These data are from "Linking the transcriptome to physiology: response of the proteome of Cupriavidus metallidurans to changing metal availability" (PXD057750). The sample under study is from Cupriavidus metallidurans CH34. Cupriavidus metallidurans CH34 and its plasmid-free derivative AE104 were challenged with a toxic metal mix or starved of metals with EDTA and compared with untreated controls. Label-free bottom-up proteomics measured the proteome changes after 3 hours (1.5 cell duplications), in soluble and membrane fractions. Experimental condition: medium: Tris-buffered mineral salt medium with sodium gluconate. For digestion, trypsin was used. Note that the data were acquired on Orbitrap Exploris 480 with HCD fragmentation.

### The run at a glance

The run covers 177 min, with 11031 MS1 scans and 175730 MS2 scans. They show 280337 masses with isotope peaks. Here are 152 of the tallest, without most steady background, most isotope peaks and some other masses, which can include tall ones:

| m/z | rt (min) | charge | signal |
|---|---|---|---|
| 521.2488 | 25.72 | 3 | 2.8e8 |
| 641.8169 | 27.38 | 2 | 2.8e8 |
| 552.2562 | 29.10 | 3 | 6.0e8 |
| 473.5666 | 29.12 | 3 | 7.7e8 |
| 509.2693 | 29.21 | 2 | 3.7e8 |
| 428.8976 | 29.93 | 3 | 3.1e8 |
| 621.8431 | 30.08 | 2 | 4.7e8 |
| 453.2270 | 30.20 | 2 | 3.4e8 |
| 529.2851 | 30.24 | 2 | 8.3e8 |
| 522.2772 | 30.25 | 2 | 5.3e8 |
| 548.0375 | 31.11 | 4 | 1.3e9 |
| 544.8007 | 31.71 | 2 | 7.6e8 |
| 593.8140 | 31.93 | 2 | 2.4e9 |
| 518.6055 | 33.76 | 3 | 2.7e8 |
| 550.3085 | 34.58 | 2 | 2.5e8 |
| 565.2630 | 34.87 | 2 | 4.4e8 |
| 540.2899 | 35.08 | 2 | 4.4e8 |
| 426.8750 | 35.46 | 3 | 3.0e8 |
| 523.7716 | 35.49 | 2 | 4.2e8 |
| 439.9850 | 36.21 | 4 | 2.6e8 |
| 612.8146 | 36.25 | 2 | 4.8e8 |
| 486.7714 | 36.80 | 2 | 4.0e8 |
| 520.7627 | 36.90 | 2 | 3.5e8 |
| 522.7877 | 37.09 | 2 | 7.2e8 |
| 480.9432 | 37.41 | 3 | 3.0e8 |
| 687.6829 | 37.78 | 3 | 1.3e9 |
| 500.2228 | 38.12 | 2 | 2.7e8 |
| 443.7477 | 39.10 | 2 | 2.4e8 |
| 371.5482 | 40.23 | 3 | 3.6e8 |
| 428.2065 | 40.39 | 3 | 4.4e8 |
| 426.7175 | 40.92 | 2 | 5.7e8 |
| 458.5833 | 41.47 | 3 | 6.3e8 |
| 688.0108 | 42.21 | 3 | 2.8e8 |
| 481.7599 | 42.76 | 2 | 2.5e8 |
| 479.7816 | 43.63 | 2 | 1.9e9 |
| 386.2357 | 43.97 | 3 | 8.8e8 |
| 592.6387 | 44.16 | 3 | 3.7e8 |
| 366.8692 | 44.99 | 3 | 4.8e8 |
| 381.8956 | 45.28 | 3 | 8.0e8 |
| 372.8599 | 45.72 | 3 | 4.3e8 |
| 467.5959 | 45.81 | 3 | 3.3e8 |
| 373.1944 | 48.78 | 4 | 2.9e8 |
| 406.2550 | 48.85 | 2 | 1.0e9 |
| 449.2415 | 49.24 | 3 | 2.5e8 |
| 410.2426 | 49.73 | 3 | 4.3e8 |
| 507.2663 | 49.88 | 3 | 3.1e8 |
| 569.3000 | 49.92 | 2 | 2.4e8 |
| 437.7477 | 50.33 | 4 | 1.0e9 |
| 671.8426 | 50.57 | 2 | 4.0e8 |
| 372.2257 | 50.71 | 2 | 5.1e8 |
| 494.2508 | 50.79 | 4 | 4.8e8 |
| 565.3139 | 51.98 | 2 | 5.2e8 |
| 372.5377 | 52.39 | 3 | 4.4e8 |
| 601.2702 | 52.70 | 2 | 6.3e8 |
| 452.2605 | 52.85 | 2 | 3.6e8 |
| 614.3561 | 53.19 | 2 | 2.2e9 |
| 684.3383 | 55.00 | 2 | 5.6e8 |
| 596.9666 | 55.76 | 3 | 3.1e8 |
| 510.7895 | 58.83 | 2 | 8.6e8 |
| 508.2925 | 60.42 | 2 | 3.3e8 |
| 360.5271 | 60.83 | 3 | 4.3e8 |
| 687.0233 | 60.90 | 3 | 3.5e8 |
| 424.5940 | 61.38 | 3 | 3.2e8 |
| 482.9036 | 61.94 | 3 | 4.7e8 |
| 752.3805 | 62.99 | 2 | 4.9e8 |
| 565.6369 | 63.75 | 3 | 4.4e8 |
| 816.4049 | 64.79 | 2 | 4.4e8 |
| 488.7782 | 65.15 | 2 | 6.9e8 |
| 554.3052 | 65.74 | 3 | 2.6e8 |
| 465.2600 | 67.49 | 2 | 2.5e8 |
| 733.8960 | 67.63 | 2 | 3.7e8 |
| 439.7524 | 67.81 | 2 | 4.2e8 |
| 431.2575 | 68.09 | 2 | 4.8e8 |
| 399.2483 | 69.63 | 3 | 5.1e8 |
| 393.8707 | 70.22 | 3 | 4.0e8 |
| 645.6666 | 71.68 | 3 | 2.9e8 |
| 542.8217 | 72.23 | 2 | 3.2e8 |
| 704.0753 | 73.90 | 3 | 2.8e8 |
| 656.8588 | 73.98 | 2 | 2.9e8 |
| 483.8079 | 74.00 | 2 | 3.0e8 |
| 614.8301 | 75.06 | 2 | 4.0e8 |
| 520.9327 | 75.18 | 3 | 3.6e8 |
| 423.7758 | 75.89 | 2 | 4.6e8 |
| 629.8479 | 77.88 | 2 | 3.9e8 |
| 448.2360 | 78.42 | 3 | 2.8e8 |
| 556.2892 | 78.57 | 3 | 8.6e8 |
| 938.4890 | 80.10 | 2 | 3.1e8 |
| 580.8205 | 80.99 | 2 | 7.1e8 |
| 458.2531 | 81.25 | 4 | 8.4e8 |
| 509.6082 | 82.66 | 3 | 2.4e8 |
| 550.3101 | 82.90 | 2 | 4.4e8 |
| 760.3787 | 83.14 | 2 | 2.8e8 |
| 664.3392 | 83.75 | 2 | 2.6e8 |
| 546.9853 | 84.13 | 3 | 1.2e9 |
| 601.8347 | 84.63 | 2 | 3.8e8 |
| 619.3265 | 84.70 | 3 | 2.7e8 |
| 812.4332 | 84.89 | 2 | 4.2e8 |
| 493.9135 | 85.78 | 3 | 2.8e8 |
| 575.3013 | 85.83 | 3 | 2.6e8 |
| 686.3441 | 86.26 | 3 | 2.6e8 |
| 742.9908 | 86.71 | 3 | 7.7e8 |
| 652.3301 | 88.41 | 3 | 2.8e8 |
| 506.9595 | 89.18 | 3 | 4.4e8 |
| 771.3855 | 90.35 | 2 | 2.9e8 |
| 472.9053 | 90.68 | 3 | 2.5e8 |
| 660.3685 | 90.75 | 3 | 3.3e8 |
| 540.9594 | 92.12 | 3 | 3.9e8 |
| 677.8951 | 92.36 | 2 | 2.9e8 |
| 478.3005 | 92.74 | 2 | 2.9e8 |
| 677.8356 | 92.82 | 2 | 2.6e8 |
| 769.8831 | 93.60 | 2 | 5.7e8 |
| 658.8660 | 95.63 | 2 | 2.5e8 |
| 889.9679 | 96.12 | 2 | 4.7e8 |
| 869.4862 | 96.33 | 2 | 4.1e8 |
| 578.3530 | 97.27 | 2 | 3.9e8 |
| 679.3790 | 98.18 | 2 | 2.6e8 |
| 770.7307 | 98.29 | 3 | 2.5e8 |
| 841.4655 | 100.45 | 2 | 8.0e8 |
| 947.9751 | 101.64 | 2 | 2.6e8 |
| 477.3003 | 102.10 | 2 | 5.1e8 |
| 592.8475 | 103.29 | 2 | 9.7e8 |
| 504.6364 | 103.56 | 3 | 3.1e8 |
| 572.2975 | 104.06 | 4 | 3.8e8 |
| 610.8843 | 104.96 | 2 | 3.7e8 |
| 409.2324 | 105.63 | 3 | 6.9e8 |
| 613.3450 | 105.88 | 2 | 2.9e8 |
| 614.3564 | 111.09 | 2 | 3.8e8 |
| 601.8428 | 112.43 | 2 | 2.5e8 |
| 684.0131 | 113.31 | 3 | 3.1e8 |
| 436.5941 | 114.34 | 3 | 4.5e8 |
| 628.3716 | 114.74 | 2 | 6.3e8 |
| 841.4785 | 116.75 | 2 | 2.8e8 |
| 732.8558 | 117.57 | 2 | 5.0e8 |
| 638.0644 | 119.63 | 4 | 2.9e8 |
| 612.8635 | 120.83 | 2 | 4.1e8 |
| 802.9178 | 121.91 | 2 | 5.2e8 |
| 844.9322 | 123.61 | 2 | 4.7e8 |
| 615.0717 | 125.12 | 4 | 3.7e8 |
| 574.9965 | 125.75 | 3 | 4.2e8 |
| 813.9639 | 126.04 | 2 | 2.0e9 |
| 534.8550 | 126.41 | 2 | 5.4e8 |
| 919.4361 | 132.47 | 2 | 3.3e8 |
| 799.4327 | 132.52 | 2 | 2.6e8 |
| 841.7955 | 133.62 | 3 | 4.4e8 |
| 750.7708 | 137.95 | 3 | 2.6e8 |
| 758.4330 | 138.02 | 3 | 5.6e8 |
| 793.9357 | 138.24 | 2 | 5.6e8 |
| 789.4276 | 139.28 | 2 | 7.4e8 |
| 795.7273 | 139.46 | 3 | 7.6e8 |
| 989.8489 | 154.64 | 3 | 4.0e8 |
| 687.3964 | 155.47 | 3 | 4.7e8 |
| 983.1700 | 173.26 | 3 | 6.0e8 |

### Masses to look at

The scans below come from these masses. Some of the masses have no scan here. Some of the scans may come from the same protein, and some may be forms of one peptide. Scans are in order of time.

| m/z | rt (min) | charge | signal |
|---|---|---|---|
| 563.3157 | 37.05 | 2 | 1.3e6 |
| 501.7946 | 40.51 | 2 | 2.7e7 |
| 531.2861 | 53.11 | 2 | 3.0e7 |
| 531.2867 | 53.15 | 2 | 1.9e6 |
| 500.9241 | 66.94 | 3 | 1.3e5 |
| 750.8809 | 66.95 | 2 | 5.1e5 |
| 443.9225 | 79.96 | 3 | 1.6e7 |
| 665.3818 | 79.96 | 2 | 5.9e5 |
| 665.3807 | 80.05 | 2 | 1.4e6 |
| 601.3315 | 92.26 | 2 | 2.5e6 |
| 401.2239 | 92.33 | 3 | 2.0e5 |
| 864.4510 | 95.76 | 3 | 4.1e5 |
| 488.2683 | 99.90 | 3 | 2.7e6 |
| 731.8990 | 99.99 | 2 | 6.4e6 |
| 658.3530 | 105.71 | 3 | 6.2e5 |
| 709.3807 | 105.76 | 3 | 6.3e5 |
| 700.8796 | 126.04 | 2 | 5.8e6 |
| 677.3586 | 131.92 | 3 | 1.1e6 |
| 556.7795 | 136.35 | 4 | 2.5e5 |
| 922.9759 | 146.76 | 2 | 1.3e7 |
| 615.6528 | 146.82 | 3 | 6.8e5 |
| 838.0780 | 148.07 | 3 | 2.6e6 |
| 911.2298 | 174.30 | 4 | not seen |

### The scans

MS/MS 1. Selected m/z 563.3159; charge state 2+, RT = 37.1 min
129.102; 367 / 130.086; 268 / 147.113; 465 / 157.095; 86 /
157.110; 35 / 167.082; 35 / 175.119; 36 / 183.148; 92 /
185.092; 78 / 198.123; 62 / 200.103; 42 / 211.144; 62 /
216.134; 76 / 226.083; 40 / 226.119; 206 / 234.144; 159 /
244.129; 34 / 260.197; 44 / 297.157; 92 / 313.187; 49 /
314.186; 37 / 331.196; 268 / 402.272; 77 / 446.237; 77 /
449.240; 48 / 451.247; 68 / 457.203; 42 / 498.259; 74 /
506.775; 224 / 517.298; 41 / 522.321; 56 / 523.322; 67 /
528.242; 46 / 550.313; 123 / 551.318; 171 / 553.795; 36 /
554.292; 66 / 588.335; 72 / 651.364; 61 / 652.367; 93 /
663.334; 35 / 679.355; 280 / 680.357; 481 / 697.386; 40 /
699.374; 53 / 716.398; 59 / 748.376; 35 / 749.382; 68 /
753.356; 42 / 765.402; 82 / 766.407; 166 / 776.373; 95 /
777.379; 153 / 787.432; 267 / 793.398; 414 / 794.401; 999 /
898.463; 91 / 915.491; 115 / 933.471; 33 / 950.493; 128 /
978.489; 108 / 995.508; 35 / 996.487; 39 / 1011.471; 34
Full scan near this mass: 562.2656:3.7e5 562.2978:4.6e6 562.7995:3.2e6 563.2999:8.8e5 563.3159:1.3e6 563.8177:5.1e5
Matched peaks: 147.11 is y1 +K, 260.20 is y2 +I, 402.27 is y4 +AA, 517.30 is y5 +D, 588.34 is y6 +A, 716.40 is y7 +Q, 787.43 is y8 +A, 915.49 is y9 +Q, 506.78 is y10^2 +P, 211.14 is b2 +LP, 129.10 is y1-H2O, 130.09 is y1-NH3, 699.37 is y7-NH3, 898.46 is y9-NH3, 449.24 is y9-H2O^2, 995.51 is y10-NH3, 498.26 is y10-NH3^2, 183.15 is a2, 297.16 is int. PQA
Leading candidate: LPQAQADAAIK - 99%

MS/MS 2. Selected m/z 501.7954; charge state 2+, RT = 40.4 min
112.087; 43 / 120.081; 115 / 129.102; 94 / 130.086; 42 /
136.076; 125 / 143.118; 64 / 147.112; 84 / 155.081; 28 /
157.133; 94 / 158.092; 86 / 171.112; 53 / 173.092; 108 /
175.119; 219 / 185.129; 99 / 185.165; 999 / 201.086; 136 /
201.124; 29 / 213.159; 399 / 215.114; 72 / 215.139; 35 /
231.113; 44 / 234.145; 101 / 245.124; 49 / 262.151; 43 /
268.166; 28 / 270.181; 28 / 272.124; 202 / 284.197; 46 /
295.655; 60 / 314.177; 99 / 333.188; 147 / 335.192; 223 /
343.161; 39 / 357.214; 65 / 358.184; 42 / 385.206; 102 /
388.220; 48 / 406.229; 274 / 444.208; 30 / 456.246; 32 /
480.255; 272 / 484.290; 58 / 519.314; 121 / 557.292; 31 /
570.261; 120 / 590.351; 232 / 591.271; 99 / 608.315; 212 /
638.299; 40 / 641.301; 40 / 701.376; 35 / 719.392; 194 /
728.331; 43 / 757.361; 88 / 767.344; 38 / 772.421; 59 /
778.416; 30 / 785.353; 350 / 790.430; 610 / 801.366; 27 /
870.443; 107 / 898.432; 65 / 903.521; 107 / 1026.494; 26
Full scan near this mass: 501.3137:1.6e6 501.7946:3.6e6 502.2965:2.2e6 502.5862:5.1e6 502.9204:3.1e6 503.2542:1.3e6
Matched peaks: 147.11 is y1 +K, 234.15 is y2 +S, 335.19 is y3 +T, 406.23 is y4 +A, 519.31 is y5 +I, 590.35 is y6 +A, 719.39 is y7 +E, 790.43 is y8 +A, 903.52 is y9 +L, 213.16 is b2 +VL, 284.20 is b3 +A, 129.10 is y1-H2O, 130.09 is y1-NH3, 388.22 is y4-H2O, 701.38 is y7-H2O, 772.42 is y8-H2O, 185.17 is a2, 155.08 is int. AT-H2O, 157.13 is int. LA-CO, 173.09 is int. AT, 185.13 is int. LA, 201.09 is int. AE, 272.12 is int. AEA, 357.21 is int. AIAT, 385.21 is int. LAEA
Leading candidate: VLAEAIATSK - 99%

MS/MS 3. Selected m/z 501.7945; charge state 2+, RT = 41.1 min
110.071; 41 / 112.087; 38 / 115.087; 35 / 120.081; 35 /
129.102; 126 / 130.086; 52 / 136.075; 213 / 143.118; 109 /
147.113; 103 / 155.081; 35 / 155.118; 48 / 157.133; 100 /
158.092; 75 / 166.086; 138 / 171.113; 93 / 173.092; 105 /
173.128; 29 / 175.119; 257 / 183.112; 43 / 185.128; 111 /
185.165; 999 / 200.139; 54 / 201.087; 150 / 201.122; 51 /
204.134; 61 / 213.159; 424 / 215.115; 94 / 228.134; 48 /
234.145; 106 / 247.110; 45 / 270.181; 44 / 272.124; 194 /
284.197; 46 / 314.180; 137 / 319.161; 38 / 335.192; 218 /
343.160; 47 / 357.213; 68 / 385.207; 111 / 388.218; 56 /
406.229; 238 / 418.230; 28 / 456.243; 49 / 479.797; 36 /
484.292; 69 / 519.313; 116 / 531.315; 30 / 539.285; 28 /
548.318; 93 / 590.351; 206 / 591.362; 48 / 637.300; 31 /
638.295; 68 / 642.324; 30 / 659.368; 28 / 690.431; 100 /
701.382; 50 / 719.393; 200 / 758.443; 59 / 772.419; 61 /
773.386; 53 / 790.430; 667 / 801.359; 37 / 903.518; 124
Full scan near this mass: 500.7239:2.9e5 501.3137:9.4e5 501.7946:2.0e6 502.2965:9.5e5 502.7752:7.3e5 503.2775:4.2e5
Same precursor as scan 2. Shared peaks include that scan's y2, y3, y4, y5, y6, y7, y8 and y9.
Matched peaks: 147.11 is y1 +K, 234.15 is y2 +S, 335.19 is y3 +T, 406.23 is y4 +A, 519.31 is y5 +I, 590.35 is y6 +A, 719.39 is y7 +E, 790.43 is y8 +A, 903.52 is y9 +L, 213.16 is b2 +VL, 284.20 is b3 +A, 129.10 is y1-H2O, 130.09 is y1-NH3, 388.22 is y4-H2O, 701.38 is y7-H2O, 772.42 is y8-H2O, 185.17 is a2, 155.08 is int. AT-H2O, 157.13 is int. LA-CO, 173.09 is int. AT, 185.13 is int. LA, 201.09 is int. AE, 272.12 is int. AEA, 357.21 is int. AIAT, 385.21 is int. LAEA
Leading candidate: VLAEAIATSK - 99%
Probable second peptide in the scan: VM(ox)VQIVDGK [z=2] - 204.13 is y2, 247.11 is b2, 319.16 is y3, 418.23 is y4, 531.32 is y5, 659.37 is y6, 758.44 is y7

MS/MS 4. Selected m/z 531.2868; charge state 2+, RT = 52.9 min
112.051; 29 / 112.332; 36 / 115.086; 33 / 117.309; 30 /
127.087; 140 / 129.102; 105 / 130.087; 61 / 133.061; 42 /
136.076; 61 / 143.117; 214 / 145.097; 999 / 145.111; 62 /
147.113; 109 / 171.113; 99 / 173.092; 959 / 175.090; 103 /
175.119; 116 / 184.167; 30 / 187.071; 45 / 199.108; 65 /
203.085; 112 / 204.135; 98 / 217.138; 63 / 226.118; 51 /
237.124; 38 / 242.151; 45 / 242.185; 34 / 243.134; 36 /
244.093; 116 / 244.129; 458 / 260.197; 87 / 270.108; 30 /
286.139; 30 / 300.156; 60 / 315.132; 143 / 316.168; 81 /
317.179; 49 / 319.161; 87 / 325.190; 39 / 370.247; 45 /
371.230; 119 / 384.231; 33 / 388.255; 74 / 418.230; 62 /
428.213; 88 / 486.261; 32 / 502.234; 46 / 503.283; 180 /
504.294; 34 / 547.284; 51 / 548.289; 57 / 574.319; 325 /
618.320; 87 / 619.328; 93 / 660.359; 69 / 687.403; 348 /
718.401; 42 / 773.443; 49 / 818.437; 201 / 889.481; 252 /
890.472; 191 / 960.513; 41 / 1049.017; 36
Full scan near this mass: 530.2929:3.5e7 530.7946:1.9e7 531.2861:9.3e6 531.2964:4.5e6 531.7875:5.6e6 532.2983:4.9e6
Matched peaks: 147.11 is y1 +K, 260.20 is y2 +L, 388.26 is y3 +Q, 503.28 is y4 +D, 574.32 is y5 +A, 687.40 is y6 +L, 818.44 is y7 +M, 889.48 is y8 +A, 960.51 is y9 +A, 173.09 is b2 +TA, 244.13 is b3 +A, 129.10 is y1-H2O, 130.09 is y1-NH3, 242.19 is y2-H2O, 370.25 is y3-H2O, 371.23 is y3-NH3, 226.12 is b3-H2O, 145.10 is a2, 175.09 is int. AM-CO, 187.07 is int. AD, 203.09 is int. AM, 242.15 is int. QL, 244.09 is int. DQ, 300.16 is int. LAD, 315.13 is int. ADQ, 316.17 is int. AML, 428.21 is int. LADQ
Leading candidate: TAAMLADQLK - 99%

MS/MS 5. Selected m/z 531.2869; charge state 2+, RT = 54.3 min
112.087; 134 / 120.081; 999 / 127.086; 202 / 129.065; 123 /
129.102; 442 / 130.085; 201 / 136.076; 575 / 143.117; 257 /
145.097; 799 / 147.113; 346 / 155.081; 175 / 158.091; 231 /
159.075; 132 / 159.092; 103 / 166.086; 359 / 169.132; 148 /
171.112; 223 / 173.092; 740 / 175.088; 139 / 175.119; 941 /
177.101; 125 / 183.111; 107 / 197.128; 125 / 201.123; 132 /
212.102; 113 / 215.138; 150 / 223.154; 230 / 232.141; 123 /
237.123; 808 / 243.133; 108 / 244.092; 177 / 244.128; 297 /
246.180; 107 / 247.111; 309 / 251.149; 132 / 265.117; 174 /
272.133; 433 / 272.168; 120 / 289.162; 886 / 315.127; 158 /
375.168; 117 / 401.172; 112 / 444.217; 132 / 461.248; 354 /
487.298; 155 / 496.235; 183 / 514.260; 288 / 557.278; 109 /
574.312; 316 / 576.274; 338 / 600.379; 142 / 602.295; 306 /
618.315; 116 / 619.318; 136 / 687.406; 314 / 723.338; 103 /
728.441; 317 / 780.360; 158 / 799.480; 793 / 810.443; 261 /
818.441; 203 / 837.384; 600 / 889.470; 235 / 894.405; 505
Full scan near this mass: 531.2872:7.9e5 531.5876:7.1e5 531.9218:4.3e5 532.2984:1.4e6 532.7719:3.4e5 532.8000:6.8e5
The same precursor as scan 4. Recurring here: scan 4's b2, b3, y1, y5, y6, y7 and y8.
Matched peaks: 147.11 is y1 +K, 574.31 is y5, 687.41 is y6 +L, 818.44 is y7 +M, 889.47 is y8 +A, 173.09 is b2 +TA, 244.13 is b3 +A, 375.17 is b4 +M, 129.10 is y1-H2O, 130.09 is y1-NH3, 155.08 is b2-H2O, 145.10 is a2, 315.13 is int. ADQ
Leading candidate: TAAMLADQLK - 99%

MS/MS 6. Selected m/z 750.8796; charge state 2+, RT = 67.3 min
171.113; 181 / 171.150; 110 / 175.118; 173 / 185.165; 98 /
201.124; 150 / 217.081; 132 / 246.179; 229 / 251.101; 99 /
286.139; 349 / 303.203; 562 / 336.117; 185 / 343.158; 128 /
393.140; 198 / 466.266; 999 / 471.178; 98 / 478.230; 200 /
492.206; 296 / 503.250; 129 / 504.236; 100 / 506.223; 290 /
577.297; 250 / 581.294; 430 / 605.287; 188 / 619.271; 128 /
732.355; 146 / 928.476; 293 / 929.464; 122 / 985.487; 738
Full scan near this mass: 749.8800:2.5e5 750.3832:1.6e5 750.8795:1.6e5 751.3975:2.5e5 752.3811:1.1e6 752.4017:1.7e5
Matched peaks: 175.12 is y1 +R, 619.27 is y5, 732.36 is y6 +I, 928.48 is y8 +PV, 201.12 is b2 +LS
Leading candidate: LSTDVGPVIDEEAR - 99%

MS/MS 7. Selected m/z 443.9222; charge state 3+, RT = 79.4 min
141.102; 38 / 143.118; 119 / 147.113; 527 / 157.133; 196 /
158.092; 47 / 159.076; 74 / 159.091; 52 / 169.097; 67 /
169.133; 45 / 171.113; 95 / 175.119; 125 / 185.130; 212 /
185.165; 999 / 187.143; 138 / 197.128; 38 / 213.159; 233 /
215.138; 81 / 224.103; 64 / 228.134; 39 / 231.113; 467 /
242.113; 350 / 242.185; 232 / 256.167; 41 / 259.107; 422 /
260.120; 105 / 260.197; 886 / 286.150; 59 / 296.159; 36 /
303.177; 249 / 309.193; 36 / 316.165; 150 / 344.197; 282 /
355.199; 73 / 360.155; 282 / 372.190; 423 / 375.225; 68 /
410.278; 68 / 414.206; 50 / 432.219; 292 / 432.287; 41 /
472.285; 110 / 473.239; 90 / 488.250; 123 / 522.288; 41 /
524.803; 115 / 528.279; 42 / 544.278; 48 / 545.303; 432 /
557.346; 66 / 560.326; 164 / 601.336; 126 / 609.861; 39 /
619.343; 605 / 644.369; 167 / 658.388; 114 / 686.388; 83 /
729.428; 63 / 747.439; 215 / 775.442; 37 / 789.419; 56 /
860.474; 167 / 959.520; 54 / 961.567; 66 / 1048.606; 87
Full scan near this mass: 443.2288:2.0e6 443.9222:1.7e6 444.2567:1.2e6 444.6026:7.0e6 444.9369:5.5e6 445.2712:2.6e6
Matched peaks: 175.12 is y1 +R, 303.18 is y2 +Q, 432.22 is y3 +E, 545.30 is y4 +L, 644.37 is y5 +V, 601.34 is y10^2, 242.19 is b2 +KL, 410.28 is b4 +PA, 557.35 is b5 +F, 686.39 is b6 +E, 158.09 is y1-NH3, 286.15 is y2-NH3, 414.21 is y3-H2O, 528.28 is y4-NH3, 197.13 is b4-NH3^2, 658.39 is a6
Leading candidate: KLPAFEVLEQR - 99%
Probable second peptide in the scan: LVASTLKPFDLK [z=3] - 147.11 is y1, 213.16 is b2, 260.20 is y2, 375.23 is y3, 619.34 is y5, 747.44 is y6, 961.57 is y8, 1048.61 is y9

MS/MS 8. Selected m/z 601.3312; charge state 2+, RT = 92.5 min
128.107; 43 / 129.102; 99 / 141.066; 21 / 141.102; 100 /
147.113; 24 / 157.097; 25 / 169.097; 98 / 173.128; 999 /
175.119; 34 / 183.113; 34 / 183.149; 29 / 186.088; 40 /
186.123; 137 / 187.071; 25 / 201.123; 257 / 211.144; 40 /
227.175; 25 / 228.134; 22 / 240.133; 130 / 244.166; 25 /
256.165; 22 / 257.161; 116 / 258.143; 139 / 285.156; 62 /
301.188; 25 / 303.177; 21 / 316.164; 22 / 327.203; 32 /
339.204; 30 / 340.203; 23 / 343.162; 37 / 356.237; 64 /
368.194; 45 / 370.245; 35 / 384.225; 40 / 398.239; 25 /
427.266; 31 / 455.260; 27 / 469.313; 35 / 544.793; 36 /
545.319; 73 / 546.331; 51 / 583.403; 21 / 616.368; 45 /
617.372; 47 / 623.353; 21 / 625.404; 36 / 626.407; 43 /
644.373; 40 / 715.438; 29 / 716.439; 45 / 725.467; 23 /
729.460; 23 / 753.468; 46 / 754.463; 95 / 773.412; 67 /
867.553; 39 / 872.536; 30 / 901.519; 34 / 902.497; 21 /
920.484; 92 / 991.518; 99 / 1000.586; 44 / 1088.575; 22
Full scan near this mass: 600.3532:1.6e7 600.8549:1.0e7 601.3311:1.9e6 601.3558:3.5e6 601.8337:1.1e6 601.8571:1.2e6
Against scan 7, the neutral mass is about 128.10 Da lighter. The peaks in common include that scan's y1, y2 and y5.
Matched peaks: 175.12 is y1 +R, 303.18 is y2 +Q, 644.37 is y5 +VLE, 773.41 is y6 +E, 920.48 is y7 +F, 991.52 is y8 +A, 1088.58 is y9 +P, 544.79 is y9^2, 211.14 is b2 +LP, 183.15 is a2
Leading candidate: LPAFEVLEQR - 90%

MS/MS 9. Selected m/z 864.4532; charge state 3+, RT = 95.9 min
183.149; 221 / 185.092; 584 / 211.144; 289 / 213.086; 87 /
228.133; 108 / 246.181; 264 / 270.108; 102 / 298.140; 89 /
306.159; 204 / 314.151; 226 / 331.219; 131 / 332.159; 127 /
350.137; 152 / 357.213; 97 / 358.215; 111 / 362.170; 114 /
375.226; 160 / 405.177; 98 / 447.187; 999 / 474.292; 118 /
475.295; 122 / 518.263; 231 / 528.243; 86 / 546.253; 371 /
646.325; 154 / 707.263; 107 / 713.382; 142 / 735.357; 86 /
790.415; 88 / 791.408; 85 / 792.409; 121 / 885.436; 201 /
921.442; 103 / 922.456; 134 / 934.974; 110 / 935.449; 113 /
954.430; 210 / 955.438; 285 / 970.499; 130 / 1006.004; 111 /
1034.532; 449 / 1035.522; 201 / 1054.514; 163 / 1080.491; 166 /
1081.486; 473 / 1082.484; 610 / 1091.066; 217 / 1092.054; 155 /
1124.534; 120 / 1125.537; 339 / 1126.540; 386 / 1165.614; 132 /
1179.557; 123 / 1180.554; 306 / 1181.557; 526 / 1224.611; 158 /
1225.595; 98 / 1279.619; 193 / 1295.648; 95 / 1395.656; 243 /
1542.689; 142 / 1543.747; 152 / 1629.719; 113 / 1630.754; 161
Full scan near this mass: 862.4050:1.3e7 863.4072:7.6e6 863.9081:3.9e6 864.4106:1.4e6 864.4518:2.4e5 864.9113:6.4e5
Matched peaks: 331.22 is y2 +RR, 713.38 is y13^2, 885.44 is y17^2, 934.97 is y18^2 +V, 970.50 is y19^2 +A, 1006.00 is y20^2 +A, 1034.53 is y21^2 +G, 1091.07 is y22^2 +L, 298.14 is b3 +AEP
Leading candidate: AEPLLGAAVAGTDATSEPVLNPADRR - 90%

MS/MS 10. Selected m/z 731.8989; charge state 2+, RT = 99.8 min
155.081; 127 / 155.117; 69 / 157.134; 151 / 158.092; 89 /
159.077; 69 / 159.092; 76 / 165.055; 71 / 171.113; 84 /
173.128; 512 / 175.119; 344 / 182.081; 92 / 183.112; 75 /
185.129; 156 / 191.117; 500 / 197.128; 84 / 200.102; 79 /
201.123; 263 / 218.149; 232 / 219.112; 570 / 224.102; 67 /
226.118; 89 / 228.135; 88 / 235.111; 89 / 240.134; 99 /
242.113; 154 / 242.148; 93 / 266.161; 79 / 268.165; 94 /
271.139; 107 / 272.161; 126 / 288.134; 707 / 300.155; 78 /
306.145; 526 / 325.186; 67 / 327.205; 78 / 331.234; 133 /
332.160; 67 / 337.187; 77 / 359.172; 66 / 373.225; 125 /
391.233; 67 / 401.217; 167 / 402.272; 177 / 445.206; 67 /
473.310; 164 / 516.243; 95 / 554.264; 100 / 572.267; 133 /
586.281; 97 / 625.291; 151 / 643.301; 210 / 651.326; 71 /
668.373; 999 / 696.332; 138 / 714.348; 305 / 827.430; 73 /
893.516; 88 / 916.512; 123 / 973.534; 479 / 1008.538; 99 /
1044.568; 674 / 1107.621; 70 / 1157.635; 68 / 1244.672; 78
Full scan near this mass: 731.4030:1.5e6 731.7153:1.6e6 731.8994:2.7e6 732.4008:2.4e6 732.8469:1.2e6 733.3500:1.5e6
Matched peaks: 218.15 is y2 +AK, 331.23 is y3 +I, 402.27 is y4 +A, 473.31 is y5 +A, 916.51 is y10, 973.53 is y11 +G, 1044.57 is y12 +A, 1157.64 is y13 +I, 1244.67 is y14 +S, 219.11 is b2 +AF, 306.15 is b3 +S, 201.12 is y2-NH3, 288.13 is b3-H2O, 401.22 is b4-H2O, 191.12 is a2, 157.13 is int. IA-CO, 185.13 is int. IA, 242.15 is int. IAG, 272.16 is int. SIA, 327.21 is int. AAIA
Leading candidate: AFSIAGGGDTLAAIAK - 99%

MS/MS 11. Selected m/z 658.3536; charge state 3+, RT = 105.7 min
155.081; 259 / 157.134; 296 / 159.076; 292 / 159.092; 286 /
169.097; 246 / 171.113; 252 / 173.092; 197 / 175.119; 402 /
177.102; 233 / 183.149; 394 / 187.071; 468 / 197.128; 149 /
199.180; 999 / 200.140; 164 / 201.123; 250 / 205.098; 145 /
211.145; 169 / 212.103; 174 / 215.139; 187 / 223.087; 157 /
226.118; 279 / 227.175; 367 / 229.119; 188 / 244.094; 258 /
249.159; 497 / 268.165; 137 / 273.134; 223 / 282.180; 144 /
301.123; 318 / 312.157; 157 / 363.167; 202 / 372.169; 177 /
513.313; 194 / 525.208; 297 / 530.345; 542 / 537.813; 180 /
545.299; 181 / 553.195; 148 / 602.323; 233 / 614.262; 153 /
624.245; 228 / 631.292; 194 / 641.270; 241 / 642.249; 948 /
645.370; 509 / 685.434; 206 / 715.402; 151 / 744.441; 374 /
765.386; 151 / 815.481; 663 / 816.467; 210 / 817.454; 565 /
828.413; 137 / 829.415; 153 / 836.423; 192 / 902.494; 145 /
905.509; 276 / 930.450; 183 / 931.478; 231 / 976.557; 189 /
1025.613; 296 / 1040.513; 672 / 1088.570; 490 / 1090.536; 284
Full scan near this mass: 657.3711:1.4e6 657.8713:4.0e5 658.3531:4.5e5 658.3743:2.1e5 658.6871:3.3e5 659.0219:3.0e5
Matched peaks: no ion series assigned
Leading candidate: unknown

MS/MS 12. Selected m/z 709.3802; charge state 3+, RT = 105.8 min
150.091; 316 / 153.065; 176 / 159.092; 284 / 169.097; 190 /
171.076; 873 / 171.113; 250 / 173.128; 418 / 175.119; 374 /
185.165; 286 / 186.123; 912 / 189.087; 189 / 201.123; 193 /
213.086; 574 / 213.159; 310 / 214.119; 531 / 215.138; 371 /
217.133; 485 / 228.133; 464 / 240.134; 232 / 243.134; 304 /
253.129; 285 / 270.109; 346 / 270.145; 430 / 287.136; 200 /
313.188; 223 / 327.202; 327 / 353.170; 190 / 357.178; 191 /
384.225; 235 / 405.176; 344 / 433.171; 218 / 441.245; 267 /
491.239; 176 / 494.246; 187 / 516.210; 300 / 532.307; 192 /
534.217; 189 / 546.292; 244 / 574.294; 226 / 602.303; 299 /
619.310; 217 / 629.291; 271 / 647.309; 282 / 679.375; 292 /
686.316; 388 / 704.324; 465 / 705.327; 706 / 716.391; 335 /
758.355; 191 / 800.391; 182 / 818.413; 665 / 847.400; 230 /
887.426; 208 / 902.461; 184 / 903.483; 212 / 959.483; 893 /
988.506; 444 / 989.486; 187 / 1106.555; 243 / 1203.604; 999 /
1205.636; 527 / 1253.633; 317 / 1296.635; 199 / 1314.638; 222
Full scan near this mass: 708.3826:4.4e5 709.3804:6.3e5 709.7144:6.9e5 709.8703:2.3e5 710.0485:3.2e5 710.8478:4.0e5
Matched peaks: 546.29 is y6, 716.39 is y8 +GL, 902.46 is y10 +GE, 959.48 is y11 +G, 1106.56 is y12 +F, 1203.60 is y13 +P, 602.30 is y13^2, 214.12 is b2 +NV, 313.19 is b3 +V, 441.25 is b5 +GA, 384.23 is y4-H2O, 1314.64 is y14-NH3, 679.38 is b8-NH3, 186.12 is a2, 228.13 is int. VGA, 327.20 is int. VVGA, 357.18 is int. GEGL
Leading candidate: NVVGAVVGVQPFGGEGLSGTGPK - 90%

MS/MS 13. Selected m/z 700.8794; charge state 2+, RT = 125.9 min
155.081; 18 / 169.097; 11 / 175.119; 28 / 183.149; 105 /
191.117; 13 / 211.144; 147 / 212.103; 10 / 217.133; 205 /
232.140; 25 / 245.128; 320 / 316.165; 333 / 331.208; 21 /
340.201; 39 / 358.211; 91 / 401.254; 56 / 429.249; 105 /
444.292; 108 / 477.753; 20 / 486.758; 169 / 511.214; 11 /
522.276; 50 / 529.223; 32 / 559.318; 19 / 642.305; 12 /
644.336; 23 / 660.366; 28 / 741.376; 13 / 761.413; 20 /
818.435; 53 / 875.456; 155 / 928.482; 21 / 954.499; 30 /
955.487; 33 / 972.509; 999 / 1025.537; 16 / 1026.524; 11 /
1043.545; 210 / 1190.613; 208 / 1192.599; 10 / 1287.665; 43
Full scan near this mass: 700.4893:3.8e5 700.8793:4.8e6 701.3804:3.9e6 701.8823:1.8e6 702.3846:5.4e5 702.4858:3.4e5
Matched peaks: 316.17 is y6^2, 972.51 is y9 +EVL, 486.76 is y9^2, 1043.55 is y10 +A, 522.28 is y10^2, 1190.61 is y11 +F, 1287.67 is y12 +P, 644.34 is y12^2, 211.14 is b2 +LP, 358.21 is b3 +F, 429.25 is b4 +A, 954.50 is y9-H2O, 955.49 is y9-NH3, 477.75 is y9-H2O^2, 1025.54 is y10-H2O, 1026.52 is y10-NH3, 340.20 is b3-H2O, 183.15 is a2, 401.25 is a4, 217.13 is int. PF-CO, 245.13 is int. PF
Leading candidate: LPFAEVLEQRAAG - 65%

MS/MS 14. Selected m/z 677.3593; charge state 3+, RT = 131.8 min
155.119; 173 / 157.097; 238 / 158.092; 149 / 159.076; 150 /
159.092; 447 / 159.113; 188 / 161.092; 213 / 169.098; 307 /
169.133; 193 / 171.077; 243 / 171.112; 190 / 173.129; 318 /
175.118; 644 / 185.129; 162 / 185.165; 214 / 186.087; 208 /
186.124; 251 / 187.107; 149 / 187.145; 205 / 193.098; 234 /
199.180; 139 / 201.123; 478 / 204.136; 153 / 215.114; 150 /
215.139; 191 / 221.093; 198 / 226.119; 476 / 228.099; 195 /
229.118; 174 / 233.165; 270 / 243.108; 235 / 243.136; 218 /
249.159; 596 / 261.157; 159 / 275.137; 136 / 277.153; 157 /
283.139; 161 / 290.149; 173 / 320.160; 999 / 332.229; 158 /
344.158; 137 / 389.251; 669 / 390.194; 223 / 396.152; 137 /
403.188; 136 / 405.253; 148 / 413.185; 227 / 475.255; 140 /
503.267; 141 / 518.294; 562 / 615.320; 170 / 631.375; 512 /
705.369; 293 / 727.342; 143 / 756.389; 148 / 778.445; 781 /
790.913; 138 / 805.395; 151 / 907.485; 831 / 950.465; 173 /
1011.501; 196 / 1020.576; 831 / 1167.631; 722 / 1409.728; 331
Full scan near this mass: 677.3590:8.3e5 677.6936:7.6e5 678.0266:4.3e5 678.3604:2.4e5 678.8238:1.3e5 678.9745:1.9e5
Matched peaks: 204.14 is y1 +K(cam), 332.23 is y2 +K, 389.25 is y3 +G, 518.29 is y4 +E, 631.38 is y5 +L, 778.45 is y6 +F, 907.49 is y7 +E, 1020.58 is y8 +L, 1167.63 is y9 +F, 1409.73 is y13, 705.37 is y13^2, 157.10 is b2 +VG, 320.16 is b3 +Y, 186.12 is y1-H2O, 187.11 is y1-NH3, 790.91 is y15-NH3^2, 159.08 is int. TG, 173.13 is int. IS-CO, 186.09 is int. GGA, 193.10 is int. GY-CO, 201.12 is int. IS, 215.14 is int. LE-CO, 221.09 is int. GY, 233.17 is int. FL-CO, 243.11 is int. GGGA, 243.14 is int. LE, 249.16 is int. YI-CO, 261.16 is int. FL, 277.15 is int. YI
Leading candidate: VGYISTGGGAFLEFLEGKK(cam) - 75%

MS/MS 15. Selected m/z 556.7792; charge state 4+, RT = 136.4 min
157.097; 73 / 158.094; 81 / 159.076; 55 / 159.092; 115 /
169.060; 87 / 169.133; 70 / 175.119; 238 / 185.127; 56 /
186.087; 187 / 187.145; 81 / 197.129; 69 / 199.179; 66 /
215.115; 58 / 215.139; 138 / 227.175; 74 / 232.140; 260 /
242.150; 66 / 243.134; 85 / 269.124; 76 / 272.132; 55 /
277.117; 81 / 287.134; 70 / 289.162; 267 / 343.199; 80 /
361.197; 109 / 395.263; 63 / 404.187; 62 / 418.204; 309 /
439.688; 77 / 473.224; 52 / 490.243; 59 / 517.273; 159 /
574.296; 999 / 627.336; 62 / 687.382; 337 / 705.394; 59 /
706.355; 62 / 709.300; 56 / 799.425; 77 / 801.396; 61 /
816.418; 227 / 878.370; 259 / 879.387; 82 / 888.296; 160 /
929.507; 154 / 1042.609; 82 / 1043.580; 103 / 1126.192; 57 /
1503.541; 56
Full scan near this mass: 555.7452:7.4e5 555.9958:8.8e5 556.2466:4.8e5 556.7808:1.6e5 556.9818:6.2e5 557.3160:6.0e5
Matched peaks: no ion series assigned
Leading candidate: no reliable match

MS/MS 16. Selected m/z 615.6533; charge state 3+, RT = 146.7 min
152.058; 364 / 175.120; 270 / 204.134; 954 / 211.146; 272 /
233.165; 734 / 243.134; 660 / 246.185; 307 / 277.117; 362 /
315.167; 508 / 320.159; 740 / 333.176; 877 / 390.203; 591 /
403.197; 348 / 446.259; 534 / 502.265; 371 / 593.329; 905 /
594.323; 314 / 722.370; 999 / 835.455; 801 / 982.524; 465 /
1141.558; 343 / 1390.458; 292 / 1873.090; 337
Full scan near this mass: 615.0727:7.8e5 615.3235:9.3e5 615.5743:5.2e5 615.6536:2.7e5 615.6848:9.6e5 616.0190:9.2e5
Matched peaks: 204.13 is y2 +GK, 333.18 is y3 +E, 446.26 is y4 +L, 593.33 is y5 +F, 722.37 is y6 +E, 835.46 is y7 +L, 982.52 is y8 +F, 320.16 is b3 +VGY, 315.17 is y3-H2O, 502.27 is b5-H2O, 243.13 is int. LE, 277.12 is int. EF, 390.20 is int. FLE
Leading candidate: VGYISTGGGAFLEFLEGK - 90%

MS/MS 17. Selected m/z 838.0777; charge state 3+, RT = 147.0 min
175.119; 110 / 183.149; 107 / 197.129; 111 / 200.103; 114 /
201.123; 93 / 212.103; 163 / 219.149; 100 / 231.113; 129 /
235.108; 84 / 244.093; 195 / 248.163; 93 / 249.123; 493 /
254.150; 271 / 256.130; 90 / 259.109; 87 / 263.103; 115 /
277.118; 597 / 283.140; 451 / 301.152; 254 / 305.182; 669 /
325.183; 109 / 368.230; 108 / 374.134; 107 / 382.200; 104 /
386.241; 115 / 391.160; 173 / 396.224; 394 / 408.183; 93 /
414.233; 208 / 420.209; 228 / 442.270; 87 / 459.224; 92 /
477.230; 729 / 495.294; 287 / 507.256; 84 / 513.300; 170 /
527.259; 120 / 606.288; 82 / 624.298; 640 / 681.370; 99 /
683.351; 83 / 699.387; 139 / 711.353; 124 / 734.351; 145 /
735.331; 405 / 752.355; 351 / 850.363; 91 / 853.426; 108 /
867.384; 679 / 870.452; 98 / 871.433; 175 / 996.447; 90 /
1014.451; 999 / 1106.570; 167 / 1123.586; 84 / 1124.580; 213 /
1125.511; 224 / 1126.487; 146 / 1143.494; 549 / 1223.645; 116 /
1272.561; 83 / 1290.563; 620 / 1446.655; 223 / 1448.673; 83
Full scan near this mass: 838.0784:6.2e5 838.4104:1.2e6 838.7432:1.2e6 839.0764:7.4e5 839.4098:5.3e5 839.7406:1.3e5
Matched peaks: 248.16 is y2 +TK, 305.18 is y3 +G, 420.21 is y4 +N(deam), 477.23 is y5 +G, 624.30 is y6 +F, 752.36 is y7 +Q, 867.38 is y8 +D, 1014.45 is y9 +F, 1143.49 is y10 +E, 1290.56 is y11 +F, 1446.66 is y13 +GV, 200.10 is b3 +AAG, 301.15 is b4 +T, 414.23 is b5 +I, 513.30 is b6 +V, 699.39 is b7 +W, 870.45 is b9 +NG, 1123.59 is b12 +PVG, 459.22 is y5-H2O, 606.29 is y6-H2O, 734.35 is y7-H2O, 735.33 is y7-NH3, 850.36 is y8-NH3, 996.45 is y9-H2O, 1272.56 is y11-H2O, 283.14 is b4-H2O, 396.22 is b5-H2O, 495.29 is b6-H2O, 681.37 is b7-H2O, 853.43 is b9-NH3, 1106.57 is b12-NH3, 386.24 is a5, 197.13 is int. PV, 235.11 is int. FD-CO, 244.09 is int. DQ, 249.12 is int. FE-CO, 254.15 is int. GPV, 259.11 is int. FE-H2O, 263.10 is int. FD, 277.12 is int. FE, 391.16 is int. FDQ
Leading candidate: AAGTIVWNGPVGVFEFDQFGN(deam)GTK - 99%

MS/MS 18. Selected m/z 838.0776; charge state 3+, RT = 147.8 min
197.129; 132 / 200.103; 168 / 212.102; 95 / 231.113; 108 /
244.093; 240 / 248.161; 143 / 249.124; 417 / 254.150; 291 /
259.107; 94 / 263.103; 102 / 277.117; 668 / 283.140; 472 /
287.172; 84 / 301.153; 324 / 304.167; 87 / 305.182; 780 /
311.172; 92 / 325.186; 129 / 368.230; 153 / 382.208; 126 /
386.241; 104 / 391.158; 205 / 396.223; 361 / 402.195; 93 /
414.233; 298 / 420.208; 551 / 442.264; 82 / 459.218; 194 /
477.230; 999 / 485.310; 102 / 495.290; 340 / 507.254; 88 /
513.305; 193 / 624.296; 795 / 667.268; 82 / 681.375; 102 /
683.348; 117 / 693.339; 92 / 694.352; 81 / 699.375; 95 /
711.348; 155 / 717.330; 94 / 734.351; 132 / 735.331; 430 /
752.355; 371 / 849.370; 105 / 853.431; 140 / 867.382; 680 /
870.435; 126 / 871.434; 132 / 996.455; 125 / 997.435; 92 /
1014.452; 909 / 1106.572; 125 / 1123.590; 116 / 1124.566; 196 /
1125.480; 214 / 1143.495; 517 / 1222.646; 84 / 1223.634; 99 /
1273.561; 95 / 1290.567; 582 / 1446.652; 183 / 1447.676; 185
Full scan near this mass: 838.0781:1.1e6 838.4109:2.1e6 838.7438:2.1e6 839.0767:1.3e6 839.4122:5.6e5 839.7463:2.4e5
The same precursor as scan 17. Recurring here: that scan's y5, y6, y7, y8, y9, y10, y11 and y13.
Matched peaks: 248.16 is y2 +TK, 305.18 is y3 +G, 420.21 is y4 +N(deam), 477.23 is y5 +G, 624.30 is y6 +F, 752.36 is y7 +Q, 867.38 is y8 +D, 1014.45 is y9 +F, 1143.50 is y10 +E, 1290.57 is y11 +F, 1446.65 is y13 +GV, 200.10 is b3 +AAG, 301.15 is b4 +T, 414.23 is b5 +I, 513.31 is b6 +V, 699.38 is b7 +W, 870.44 is b9 +NG, 1123.59 is b12 +PVG, 1222.65 is b13 +V, 287.17 is y3-H2O, 402.20 is y4-H2O, 459.22 is y5-H2O, 734.35 is y7-H2O, 735.33 is y7-NH3, 849.37 is y8-H2O, 997.44 is y9-NH3, 1125.48 is y10-H2O, 283.14 is b4-H2O, 396.22 is b5-H2O, 495.29 is b6-H2O, 681.38 is b7-H2O, 1106.57 is b12-NH3, 386.24 is a5, 485.31 is a6, 197.13 is int. PV, 244.09 is int. DQ, 249.12 is int. FE-CO, 254.15 is int. GPV, 259.11 is int. FE-H2O, 263.10 is int. FD, 277.12 is int. FE, 304.17 is int. GVF, 311.17 is int. GPVG, 391.16 is int. FDQ, 871.43 is b9 13C
Leading candidate: AAGTIVWNGPVGVFEFDQFGN(deam)GTK - 99%

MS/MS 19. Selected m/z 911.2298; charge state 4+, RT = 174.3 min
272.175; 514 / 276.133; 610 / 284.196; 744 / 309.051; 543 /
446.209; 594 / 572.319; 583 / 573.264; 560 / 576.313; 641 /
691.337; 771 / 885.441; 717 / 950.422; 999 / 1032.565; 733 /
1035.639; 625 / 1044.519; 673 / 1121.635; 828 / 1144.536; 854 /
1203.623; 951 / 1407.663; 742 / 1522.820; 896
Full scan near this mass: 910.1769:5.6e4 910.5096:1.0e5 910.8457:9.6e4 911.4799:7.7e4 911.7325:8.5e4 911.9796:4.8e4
Matched peaks: 576.31 is y5, 691.34 is y6 +D, 1407.66 is y13, 1144.54 is b10, 284.20 is int. AVL
Leading candidate: VLC(cam)LAQQESDLVLQLAAVLAVGSEALC(cam)VDTAQTR - 60%

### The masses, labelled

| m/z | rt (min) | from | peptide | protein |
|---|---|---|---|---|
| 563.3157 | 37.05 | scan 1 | LPQAQADAAIK | putA |
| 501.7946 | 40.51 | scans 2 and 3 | VLAEAIATSK | pgk2 |
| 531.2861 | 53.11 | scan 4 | TAAMLADQLK | pgk2 |
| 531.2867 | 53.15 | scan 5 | TAAMLADQLK | pgk2 |
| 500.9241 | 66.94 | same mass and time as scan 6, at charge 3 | LSTDVGPVIDEEAR | putA |
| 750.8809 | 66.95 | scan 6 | LSTDVGPVIDEEAR | putA |
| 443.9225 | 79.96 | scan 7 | KLPAFEVLEQR | pgk2 |
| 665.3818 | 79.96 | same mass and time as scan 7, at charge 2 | KLPAFEVLEQR | pgk2 |
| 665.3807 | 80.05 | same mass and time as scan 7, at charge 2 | KLPAFEVLEQR | pgk2 |
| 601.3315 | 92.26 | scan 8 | LPAFEVLEQR | pgk2 |
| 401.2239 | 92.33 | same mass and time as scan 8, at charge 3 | LPAFEVLEQR | pgk2 |
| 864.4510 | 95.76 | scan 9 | AEPLLGAAVAGTDATSEPVLNPADRR | putA |
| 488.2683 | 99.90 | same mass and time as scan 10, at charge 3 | AFSIAGGGDTLAAIAK | pgk2 |
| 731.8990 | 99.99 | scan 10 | AFSIAGGGDTLAAIAK | pgk2 |
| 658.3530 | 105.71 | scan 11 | not assigned | - |
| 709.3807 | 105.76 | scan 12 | NVVGAVVGVQPFGGEGLSGTGPK | putA |
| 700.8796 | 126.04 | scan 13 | LPFAEVLEQRAAG (uncertain) | - |
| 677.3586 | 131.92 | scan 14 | VGYISTGGGAFLEFLEGKK(cam) (uncertain) | pgk2, if the peptide is right |
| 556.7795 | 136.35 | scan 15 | not assigned | - |
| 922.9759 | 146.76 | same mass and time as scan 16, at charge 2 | VGYISTGGGAFLEFLEGK | pgk2 |
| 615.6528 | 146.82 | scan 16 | VGYISTGGGAFLEFLEGK | pgk2 |
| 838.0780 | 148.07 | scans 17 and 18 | AAGTIVWNGPVGVFEFDQFGN(deam)GTK | pgk2 |
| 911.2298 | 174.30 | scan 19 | VLC(cam)LAQQESDLVLQLAAVLAVGSEALC(cam)VDTAQTR (uncertain) | putA, if the peptide is right |

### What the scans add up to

- Scans 1, 6, 9 and 12: 4 peptides of Bifunctional protein PutA (putA, Q1LHL5). These scans cover residues 117-127, 648-673, 955-968 and 1079-1101 of its 1320 residues. Scan 19 may belong here too.
- Scans 2, 3, 4, 5, 7, 8, 10, 16, 17 and 18: 7 peptides of Phosphoglycerate kinase (pgk2, Q1LR39). These scans cover residues 321-380 and 387-415 of its 418 residues. Scan 14 may belong here too.